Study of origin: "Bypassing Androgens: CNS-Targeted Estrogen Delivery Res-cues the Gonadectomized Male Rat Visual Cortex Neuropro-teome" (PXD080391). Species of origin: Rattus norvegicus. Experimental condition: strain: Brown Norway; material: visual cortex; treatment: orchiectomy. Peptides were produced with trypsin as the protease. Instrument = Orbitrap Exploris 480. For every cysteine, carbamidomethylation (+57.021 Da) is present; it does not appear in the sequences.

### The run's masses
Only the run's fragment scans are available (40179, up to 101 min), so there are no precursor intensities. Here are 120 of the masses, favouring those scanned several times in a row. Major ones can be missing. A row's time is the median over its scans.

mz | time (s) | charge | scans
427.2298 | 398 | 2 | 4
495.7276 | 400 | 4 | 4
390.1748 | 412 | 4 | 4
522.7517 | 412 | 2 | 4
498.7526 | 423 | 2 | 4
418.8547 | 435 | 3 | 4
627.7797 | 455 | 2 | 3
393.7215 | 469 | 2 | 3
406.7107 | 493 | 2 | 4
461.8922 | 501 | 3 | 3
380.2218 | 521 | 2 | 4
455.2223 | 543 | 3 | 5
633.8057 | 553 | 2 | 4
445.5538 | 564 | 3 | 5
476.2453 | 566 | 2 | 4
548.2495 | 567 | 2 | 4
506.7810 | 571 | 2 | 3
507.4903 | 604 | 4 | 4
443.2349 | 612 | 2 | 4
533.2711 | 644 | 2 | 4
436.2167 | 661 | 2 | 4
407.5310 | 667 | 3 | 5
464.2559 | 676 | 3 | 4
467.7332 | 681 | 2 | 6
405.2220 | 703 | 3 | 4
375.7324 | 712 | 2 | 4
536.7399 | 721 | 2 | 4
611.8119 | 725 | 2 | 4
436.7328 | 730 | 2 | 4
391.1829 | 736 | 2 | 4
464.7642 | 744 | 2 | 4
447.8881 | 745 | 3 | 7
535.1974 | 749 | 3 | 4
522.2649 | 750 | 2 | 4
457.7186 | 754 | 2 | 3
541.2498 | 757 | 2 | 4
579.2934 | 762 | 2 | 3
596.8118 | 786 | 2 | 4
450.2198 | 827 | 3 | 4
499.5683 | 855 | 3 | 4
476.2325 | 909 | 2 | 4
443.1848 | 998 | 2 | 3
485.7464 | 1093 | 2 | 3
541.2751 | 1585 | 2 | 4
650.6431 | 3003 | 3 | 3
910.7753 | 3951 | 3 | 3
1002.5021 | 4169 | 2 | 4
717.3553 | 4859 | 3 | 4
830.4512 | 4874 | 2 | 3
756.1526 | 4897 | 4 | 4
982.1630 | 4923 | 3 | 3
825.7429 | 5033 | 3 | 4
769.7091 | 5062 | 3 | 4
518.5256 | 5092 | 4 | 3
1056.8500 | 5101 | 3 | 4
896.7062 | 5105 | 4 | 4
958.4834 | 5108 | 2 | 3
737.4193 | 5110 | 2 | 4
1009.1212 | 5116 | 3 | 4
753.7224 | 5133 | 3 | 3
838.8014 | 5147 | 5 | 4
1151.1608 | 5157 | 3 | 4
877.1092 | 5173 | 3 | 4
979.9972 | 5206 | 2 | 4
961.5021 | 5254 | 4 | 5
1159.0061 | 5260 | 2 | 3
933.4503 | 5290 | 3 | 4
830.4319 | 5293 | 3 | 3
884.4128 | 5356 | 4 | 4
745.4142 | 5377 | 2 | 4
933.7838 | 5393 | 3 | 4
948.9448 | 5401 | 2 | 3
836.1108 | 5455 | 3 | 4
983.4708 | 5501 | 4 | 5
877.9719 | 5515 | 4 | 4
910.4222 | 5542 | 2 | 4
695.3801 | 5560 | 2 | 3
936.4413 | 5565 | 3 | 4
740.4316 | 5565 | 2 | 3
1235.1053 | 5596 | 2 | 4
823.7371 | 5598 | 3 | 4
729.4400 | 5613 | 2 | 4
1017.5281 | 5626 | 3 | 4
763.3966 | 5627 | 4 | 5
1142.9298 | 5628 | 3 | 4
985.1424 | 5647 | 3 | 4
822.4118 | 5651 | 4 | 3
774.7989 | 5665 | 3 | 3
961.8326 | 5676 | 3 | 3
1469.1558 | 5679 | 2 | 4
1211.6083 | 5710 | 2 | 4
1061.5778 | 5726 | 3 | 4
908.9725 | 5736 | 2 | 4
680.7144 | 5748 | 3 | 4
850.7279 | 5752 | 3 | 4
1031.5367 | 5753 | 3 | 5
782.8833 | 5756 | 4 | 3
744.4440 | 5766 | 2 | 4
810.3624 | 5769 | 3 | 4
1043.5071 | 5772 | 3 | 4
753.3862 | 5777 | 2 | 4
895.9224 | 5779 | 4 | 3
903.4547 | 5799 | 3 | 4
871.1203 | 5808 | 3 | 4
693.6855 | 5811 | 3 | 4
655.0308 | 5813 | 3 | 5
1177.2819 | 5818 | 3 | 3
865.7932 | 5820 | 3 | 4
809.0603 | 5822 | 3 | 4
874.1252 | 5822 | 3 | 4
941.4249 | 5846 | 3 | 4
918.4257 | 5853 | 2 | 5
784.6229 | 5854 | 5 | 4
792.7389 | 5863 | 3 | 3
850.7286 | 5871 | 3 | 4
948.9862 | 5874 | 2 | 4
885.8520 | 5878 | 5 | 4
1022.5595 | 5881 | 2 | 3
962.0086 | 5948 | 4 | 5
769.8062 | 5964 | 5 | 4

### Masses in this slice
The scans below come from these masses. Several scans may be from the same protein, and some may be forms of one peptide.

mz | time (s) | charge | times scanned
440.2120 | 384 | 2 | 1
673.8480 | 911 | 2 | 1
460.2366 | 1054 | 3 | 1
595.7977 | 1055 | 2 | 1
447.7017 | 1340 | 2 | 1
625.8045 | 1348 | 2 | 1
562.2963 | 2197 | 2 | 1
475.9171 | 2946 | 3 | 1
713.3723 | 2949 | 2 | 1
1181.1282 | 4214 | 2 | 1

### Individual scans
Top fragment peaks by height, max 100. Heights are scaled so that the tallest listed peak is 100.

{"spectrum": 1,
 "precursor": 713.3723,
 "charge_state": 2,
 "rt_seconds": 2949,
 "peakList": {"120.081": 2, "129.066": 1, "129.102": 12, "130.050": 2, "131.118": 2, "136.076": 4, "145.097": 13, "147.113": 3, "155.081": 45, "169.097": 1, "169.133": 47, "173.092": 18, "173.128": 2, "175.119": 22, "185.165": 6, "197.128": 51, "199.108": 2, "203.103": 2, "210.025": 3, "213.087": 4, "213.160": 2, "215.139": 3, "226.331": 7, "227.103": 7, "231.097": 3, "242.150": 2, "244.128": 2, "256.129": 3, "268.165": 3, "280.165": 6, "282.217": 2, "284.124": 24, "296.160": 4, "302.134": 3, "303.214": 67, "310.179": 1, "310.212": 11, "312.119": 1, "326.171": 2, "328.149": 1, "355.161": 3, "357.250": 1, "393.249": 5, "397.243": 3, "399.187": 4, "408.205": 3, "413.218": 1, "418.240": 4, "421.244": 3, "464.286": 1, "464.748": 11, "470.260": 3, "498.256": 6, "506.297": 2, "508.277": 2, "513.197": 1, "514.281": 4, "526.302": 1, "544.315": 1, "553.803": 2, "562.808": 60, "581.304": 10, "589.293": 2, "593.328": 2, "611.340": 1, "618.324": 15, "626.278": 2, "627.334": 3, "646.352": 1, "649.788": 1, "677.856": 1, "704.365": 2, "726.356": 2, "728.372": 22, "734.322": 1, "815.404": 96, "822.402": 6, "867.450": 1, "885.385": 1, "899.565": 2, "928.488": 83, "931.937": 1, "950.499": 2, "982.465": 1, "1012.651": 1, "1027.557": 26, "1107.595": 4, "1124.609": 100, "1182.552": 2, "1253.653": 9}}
Matched peaks:
175.12: y1 +R
303.21: y2 +K
418.24: y3 +D
581.30: y4 +Y
728.37: y5 +F
815.40: y6 +S
408.21: y6^2
928.49: y7 +I
464.75: y7^2
1027.56: y8 +V
514.28: y8^2
1124.61: y9 +P
562.81: y9^2
1253.65: y10 +E
627.33: y10^2
677.86: y11^2 +T
173.09: b2 +AT
302.13: b3 +E
399.19: b4 +P
498.26: b5 +V
611.34: b6 +I
553.80: y9-18^2
618.32: y10-18^2
155.08: b2-18
284.12: b3-18
593.33: b6-18
145.10: a2
470.26: a5
704.37: precursor-18^2
169.13: PV-28 internal
185.17: VI-28 internal
197.13: PV internal
199.11: EP-28 internal
203.10: TE-28 internal
213.09: TE-18 internal
213.16: VI internal
227.10: EP internal
231.10: TE internal
244.13: DK internal
310.21: PVI internal
326.17: EPV internal
328.15: TEP internal
397.24: PVIS internal
513.20: SFYD internal
544.32: PVISF internal
120.08: imm. F
136.08: imm. Y
First choice: ATEPVISFYDKR, confident

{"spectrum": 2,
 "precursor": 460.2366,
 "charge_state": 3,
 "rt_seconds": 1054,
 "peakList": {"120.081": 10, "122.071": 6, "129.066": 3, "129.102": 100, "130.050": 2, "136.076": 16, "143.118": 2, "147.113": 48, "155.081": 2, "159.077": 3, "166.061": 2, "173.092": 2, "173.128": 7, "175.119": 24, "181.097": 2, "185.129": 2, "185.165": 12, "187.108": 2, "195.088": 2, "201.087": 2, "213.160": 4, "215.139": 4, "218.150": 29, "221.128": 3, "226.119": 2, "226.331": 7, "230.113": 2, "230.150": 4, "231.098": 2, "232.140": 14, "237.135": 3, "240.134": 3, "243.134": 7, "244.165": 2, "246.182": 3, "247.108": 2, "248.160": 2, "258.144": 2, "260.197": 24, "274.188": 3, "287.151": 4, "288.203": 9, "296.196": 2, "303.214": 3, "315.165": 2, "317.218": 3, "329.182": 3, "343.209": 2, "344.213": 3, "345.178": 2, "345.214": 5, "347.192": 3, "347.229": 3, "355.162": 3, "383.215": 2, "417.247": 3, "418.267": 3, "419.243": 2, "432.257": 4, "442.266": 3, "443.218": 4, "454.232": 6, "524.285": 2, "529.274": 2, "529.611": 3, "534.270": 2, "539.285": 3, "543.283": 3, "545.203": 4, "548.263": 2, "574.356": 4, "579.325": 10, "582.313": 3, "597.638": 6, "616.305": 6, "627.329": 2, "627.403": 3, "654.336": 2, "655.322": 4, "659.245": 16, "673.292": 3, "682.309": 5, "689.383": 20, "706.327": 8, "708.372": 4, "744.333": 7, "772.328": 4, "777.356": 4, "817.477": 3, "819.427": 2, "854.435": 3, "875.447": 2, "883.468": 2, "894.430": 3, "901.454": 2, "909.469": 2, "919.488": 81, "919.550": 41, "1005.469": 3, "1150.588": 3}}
Matched peaks:
147.11: y1 +K
303.21: y2 +R
432.26: y3 +E
579.33: y4 +F
708.37: y5 +E
894.43: y7 +GE
1150.59: y9 +KQ
129.10: y1-18
1005.47: y8-17
524.29: b5-18
454.23: precursor-18^3
120.08: imm. F
First choice: EVKQGEEFERK, probable

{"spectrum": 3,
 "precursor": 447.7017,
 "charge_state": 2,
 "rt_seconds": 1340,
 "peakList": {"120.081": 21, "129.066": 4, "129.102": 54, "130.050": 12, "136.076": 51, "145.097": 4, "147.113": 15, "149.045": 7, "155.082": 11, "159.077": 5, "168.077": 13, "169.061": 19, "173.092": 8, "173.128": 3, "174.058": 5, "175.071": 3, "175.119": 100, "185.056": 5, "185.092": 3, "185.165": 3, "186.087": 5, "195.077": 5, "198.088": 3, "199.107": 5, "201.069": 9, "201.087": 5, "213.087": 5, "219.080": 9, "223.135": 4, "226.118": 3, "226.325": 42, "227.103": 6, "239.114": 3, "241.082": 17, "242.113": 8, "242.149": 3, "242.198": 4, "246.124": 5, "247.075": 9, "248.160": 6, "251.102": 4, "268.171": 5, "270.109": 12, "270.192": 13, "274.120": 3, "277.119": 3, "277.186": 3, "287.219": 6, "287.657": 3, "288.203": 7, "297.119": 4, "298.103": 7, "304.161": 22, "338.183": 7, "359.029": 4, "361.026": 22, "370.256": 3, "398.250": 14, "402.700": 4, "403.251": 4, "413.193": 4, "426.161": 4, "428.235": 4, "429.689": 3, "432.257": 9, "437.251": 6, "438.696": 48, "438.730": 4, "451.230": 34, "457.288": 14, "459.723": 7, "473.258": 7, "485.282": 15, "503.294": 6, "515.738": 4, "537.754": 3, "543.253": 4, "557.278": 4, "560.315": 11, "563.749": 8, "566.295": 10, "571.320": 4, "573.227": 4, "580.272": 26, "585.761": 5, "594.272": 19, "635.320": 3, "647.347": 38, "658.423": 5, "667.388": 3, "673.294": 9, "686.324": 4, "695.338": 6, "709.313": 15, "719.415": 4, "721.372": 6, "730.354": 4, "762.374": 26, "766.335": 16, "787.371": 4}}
Matched peaks:
175.12: y1 +R
304.16: y2 +E
451.23: y3 +F
580.27: y4 +E
709.31: y5 +E
766.34: y6 +G
186.09: b2 +QG
168.08: b2-18
169.06: b2-17
297.12: b3-18
298.10: b3-17
426.16: b4-18
573.23: b5-18
438.70: precursor-18^2
120.08: imm. F
First choice: QGEEFER, confident

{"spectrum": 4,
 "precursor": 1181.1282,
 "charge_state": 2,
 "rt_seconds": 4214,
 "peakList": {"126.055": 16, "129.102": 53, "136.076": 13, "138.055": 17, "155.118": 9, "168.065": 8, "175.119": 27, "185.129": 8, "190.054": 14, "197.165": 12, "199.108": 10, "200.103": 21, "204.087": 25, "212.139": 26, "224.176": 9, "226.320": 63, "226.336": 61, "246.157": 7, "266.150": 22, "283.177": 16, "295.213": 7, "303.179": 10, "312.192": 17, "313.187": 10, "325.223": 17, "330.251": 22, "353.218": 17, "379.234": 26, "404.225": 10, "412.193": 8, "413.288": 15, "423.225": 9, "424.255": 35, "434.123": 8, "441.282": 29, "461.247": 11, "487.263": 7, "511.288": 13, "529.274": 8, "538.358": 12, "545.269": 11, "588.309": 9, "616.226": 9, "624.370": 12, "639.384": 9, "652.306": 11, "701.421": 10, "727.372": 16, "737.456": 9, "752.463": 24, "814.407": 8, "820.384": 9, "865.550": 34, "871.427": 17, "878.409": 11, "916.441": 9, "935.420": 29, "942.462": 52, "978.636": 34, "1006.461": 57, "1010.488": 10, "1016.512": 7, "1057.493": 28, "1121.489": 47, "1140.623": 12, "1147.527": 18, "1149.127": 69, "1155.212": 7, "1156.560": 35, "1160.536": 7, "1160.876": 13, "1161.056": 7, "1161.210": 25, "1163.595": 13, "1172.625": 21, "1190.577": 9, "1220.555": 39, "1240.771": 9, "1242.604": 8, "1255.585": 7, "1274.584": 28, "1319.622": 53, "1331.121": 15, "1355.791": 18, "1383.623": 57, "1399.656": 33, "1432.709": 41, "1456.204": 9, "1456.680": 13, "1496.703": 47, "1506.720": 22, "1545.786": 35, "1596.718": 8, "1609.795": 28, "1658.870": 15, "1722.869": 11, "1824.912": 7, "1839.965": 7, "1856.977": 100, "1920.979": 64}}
Matched peaks:
175.12: y1 +R
303.18: y2 +Q
404.23: y3 +T
652.31: y5 +TM(+15.99)
878.41: y7 +PE
935.42: y8 +G
1006.46: y9 +A
1121.49: y10 +D
1220.56: y11 +V
1383.62: y12 +Y
1496.70: y13 +L
1609.80: y14 +L
1722.87: y15 +L
1920.98: y17 +PT
441.28: b4
639.38: b6 +PT
752.46: b7 +L
865.55: b8 +L
978.64: b9 +L
1240.77: b11 +YV
1355.79: b12 +D
487.26: y4-64
588.31: y5-64
814.41: y7-64
871.43: y8-64
942.46: y9-64
1057.49: y10-64
1156.56: y11-64
1319.62: y12-64
1432.71: y13-64
1545.79: y14-64
1658.87: y15-64
1856.98: y17-64
1016.51: y18-17^2
224.18: b2-18
295.21: b3-18
424.26: b4-17
413.29: a4
1149.13: precursor-64^2
1172.63: precursor-17^2
312.19: PTL internal
313.19: IAQ internal
538.36: PTLLL internal
701.42: PTLLLY internal
136.08: imm. Y
First choice: KIAQPTLLLYVDAGPETM(+15.99)TQR, confident

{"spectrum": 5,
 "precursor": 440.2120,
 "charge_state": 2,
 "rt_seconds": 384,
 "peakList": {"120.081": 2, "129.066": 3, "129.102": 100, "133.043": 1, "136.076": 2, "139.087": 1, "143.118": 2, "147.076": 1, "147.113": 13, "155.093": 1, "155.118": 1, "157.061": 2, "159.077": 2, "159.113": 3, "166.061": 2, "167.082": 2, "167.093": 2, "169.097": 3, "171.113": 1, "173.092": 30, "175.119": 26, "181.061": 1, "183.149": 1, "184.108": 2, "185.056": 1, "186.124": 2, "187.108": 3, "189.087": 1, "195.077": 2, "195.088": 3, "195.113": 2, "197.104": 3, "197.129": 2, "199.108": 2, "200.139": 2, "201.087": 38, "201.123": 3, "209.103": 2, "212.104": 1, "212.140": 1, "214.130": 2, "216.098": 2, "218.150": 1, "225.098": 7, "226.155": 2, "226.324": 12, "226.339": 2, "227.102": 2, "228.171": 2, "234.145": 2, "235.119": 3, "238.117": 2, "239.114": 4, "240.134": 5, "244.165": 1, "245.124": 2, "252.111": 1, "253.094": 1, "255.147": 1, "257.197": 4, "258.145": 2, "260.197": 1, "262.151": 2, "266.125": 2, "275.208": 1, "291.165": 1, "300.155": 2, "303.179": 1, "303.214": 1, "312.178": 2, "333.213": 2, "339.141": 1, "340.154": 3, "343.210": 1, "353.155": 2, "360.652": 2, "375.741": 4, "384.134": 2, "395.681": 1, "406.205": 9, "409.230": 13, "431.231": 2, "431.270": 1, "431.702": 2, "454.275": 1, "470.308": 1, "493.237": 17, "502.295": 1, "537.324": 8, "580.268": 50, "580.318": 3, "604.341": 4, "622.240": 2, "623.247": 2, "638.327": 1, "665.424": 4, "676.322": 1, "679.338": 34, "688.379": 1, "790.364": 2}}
Matched peaks:
175.12: y1 +R
262.15: y2 +S
406.21: y4 +GS
493.24: y5 +S
580.27: y6 +S
679.34: y7 +V
201.09: b2 +AE
300.16: b3 +V
245.12: y2-17
238.12: y5-18^2
790.36: y8-18
173.09: a2
431.70: precursor-17^2
159.11: VS-28 internal
169.10: VS-18 internal
187.11: VS internal
First choice: AEVSSGSSR, confident

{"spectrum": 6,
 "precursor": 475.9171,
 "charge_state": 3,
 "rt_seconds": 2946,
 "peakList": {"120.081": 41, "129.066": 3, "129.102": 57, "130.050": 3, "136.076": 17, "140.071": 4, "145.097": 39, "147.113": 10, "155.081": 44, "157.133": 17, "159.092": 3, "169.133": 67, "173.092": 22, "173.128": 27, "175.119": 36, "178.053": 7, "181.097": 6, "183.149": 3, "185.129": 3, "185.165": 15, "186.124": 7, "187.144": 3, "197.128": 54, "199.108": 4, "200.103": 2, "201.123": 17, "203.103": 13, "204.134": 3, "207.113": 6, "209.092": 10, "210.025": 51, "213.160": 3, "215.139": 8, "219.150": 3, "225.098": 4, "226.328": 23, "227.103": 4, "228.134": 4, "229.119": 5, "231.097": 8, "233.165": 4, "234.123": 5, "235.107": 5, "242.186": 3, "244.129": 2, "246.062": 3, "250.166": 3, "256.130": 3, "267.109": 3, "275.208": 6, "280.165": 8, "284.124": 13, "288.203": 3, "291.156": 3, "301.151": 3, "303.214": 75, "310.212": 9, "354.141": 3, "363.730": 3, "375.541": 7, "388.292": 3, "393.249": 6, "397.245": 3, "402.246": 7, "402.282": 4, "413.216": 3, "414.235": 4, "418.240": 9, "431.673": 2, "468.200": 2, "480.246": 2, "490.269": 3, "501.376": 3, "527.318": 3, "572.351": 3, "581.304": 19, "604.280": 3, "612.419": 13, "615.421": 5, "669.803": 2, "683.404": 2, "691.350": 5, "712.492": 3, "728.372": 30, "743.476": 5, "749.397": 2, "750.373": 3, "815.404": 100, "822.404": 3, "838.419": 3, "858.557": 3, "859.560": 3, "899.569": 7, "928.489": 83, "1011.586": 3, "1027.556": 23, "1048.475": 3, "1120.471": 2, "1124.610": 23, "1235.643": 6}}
Same neutral mass as scan 1, at another charge and at about the same time. Recurring here: scan 1's y2, y3, y4, y5, y6, y7, y8 and y9.
Matched peaks:
175.12: y1 +R
303.21: y2 +K
418.24: y3 +D
581.30: y4 +Y
291.16: y4^2
728.37: y5 +F
815.40: y6 +S
928.49: y7 +I
1027.56: y8 +V
1124.61: y9 +P
375.54: y9^3
173.09: b2 +AT
1235.64: y10-18
155.08: b2-18
284.12: b3-18
480.25: b5-18
145.10: a2
169.13: PV-28 internal
173.13: IS-28 internal
185.17: VI-28 internal
197.13: PV internal
199.11: EP-28 internal
201.12: IS internal
203.10: TE-28 internal
207.11: SF-28 internal
209.09: EP-18 internal
213.16: VI internal
227.10: EP internal
231.10: TE internal
235.11: SF internal
244.13: DK internal
310.21: PVI internal
397.25: PVIS internal
120.08: imm. F
136.08: imm. Y
First choice: ATEPVISFYDKR, confident
Likely co-fragmented peptide: GKDLIGVQNLLKK/3 at m/z 475.96, with y1 147.11, b2 186.12, y2 275.21, b3 301.15, y3 388.29, b4 414.24, y4 501.38, b5 527.32, y5 615.42, b7 683.40, y6 743.48, y8 899.57

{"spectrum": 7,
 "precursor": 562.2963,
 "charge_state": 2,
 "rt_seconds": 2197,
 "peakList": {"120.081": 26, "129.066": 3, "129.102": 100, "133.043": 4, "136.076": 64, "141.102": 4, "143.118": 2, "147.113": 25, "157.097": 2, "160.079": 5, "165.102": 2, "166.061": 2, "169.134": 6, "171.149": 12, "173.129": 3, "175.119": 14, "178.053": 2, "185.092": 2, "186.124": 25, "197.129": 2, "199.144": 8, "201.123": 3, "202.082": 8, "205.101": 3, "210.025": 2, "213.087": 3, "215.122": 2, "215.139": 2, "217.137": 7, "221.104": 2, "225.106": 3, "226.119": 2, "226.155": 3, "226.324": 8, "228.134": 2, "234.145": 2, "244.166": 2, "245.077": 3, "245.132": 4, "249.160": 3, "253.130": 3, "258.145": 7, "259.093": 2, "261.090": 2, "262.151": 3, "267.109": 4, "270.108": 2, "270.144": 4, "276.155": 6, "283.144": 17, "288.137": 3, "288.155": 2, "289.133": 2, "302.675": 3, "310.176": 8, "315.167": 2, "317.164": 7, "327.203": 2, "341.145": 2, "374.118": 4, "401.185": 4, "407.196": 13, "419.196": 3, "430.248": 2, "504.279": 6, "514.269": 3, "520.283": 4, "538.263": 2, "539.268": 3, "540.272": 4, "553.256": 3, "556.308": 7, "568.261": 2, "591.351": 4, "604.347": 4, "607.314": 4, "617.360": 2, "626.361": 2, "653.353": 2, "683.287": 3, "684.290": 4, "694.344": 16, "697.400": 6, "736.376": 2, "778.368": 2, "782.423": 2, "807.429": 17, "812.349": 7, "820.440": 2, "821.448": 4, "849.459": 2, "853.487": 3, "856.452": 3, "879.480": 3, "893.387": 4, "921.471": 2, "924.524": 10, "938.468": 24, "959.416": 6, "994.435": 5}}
Matched peaks:
147.11: y1 +K
276.16: y2 +E
407.20: y3 +M
520.28: y4 +I
607.31: y5 +S
694.34: y6 +S
807.43: y7 +L
938.47: y8 +M
186.12: b2 +GK
317.16: b3 +M
430.25: b4 +L
129.10: y1-18
258.15: y2-18
270.14: LSS-18 internal
288.16: LSS internal
419.20: MLSS internal
First choice: GKMLSSIMEK, confident

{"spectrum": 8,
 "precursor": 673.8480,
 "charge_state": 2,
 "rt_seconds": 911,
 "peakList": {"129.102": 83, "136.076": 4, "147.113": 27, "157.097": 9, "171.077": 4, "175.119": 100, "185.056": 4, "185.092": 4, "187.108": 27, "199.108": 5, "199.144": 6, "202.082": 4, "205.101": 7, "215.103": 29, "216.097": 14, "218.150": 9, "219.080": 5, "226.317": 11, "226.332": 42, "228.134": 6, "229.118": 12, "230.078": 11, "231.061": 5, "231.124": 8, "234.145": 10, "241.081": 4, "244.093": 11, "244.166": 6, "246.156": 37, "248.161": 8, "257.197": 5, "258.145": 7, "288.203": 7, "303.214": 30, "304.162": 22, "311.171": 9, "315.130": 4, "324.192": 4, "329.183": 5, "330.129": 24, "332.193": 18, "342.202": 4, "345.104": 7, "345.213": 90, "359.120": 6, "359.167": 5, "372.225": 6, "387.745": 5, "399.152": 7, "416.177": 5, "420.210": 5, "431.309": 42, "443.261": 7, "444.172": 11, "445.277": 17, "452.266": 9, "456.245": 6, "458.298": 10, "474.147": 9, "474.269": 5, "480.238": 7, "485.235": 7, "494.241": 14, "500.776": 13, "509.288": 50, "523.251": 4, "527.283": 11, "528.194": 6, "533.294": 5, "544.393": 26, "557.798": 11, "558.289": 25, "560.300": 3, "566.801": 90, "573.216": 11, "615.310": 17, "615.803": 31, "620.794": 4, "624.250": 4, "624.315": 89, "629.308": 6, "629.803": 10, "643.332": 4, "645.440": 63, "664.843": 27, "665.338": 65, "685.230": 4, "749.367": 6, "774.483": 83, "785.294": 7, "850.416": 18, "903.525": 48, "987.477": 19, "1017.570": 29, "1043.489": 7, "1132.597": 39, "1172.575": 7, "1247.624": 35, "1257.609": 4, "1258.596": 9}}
Matched peaks:
175.12: y1 +R
303.21: y2 +K
431.31: y3 +K
544.39: y4 +I
645.44: y5 +T
774.48: y6 +E
387.75: y6^2
903.53: y7 +E
452.27: y7^2
1017.57: y8 +N
509.29: y8^2
1132.60: y9 +D
566.80: y9^2
1247.62: y10 +D
624.32: y10^2
215.10: b2 +VD
330.13: b3 +D
444.17: b4 +N
573.22: b5 +E
1172.58: b10
443.26: y7-18^2
500.78: y8-17^2
557.80: y9-18^2
558.29: y9-17^2
615.31: y10-18^2
615.80: y10-17^2
685.23: b6-17
785.29: b7-18
187.11: a2
416.18: a4
664.84: precursor-18^2
665.34: precursor-17^2
202.08: DN-28 internal
216.10: NE-28 internal
230.08: DN internal
231.06: DD internal
244.09: NE internal
257.20: KK internal
345.10: DDN internal
359.12: DNE internal
474.15: DDNE internal
First choice: VDDNEETIKKR, confident
Likely co-fragmented peptide: TMKHTTDLDASK/2 at m/z 674.33, with y1 147.11, y2 234.15, y4 420.21, y5 533.29, y7 749.37, y8 850.42, y9 987.48, b9 1043.49

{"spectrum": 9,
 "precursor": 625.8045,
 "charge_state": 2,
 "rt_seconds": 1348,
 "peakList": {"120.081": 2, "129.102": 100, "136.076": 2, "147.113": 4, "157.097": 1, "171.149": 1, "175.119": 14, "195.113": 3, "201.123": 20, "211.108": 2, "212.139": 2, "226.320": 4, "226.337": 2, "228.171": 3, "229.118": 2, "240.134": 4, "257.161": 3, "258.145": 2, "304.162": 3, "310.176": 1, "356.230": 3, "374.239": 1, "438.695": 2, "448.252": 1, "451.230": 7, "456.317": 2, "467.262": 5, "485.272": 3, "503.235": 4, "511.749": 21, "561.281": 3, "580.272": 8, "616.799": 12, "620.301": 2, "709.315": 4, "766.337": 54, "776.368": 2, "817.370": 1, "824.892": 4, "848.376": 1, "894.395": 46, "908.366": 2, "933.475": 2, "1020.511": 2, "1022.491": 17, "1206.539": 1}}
Relative to scan 2, the neutral mass is about 128.09 Da lighter. Shifted by that mass: scan 2's y2 to 175.12 (y1 here), y3 to 304.16 (y2 here), y4 to 451.23 (y3 here), y5 to 580.27 (y4 here), y7 to 766.34 (y6 here).
Matched peaks:
175.12: y1 +R
304.16: y2 +E
451.23: y3 +F
580.27: y4 +E
709.32: y5 +E
766.34: y6 +G
894.40: y7 +Q
1022.49: y8 +K
511.75: y8^2
561.28: y9^2 +V
229.12: b2 +EV
485.27: b4 +KQ
438.70: y7-18^2
503.24: y8-17^2
211.11: b2-18
467.26: b4-18
201.12: a2
616.80: precursor-18^2
228.17: VK internal
257.16: KQ internal
356.23: VKQ internal
120.08: imm. F
First choice: EVKQGEEFER, confident

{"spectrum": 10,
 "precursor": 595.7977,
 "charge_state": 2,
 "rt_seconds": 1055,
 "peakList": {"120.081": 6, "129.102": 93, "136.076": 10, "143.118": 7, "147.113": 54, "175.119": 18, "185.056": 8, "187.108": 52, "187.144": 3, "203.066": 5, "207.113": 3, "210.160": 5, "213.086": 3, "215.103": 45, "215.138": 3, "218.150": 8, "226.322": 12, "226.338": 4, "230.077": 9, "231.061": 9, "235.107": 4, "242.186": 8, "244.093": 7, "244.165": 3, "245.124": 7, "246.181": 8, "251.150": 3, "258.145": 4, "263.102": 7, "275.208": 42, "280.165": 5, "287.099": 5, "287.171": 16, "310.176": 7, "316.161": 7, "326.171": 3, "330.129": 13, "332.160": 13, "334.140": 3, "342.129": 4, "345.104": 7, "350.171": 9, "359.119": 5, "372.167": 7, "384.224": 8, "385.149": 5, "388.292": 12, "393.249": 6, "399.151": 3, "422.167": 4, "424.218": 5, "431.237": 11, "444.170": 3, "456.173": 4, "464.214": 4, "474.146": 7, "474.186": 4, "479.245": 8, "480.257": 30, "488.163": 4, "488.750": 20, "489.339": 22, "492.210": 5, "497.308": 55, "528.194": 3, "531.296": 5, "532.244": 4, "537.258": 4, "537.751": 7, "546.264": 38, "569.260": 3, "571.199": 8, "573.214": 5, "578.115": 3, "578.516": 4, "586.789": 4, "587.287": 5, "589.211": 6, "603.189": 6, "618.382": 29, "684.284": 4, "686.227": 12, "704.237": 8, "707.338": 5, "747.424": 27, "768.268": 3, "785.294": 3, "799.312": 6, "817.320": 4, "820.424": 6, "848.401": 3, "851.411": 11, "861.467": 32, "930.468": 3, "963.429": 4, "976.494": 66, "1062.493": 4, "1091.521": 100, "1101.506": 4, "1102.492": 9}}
Relative to scan 8, this peptide measures about 156.10 Da lighter. The peaks in common include scan 8's b2, b3, b4 and b5. Shifted by that mass: scan 8's y2 to 147.11 (y1 here), y3 to 275.21 (y2 here), y4 to 388.29 (y3 here), y5 to 489.34 (y4 here), y6 to 618.38 (y5 here).
Matched peaks:
147.11: y1 +K
275.21: y2 +K
388.29: y3 +I
489.34: y4 +T
618.38: y5 +E
747.42: y6 +E
861.47: y7 +N
431.24: y7^2
976.49: y8 +D
488.75: y8^2
1091.52: y9 +D
546.26: y9^2
215.10: b2 +VD
330.13: b3 +D
444.17: b4 +N
573.21: b5 +E
129.10: y1-18
537.26: y9-18^2
537.75: y9-17^2
785.29: b7-18
187.11: a2
586.79: precursor-18^2
587.29: precursor-17^2
187.14: TI-28 internal
203.07: DD-28 internal
215.14: TI internal
230.08: DN internal
231.06: DD internal
242.19: IK internal
244.09: NE internal
345.10: DDN internal
359.12: DNE internal
474.15: DDNE internal
474.19: NEET internal
488.16: DNEE internal
First choice: VDDNEETIKK, confident

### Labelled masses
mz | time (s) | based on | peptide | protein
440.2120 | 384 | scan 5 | AEVSSGSSR | Ak1
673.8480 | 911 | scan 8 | VDDNEETIKKR | Ak1
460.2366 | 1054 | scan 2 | EVKQGEEFERK | Ak1
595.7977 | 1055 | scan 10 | VDDNEETIKK | Ak1
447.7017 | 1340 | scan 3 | QGEEFER | Ak1
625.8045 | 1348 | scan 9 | EVKQGEEFER | Ak1
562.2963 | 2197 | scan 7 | GKMLSSIMEK | Ak1
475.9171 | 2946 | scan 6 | ATEPVISFYDKR | Ak1
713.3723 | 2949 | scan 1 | ATEPVISFYDKR | Ak1
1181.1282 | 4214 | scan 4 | KIAQPTLLLYVDAGPETM(+15.99)TQR | Ak1

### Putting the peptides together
- Scans 1, 2, 3, 4, 5, 6, 7, 8, 9 and 10: 9 peptides of Adenylate kinase isoenzyme 1 (Ak1, P39069). These scans cover residues 45-63, 98-128, 139-149 and 156-167 of its 194 residues.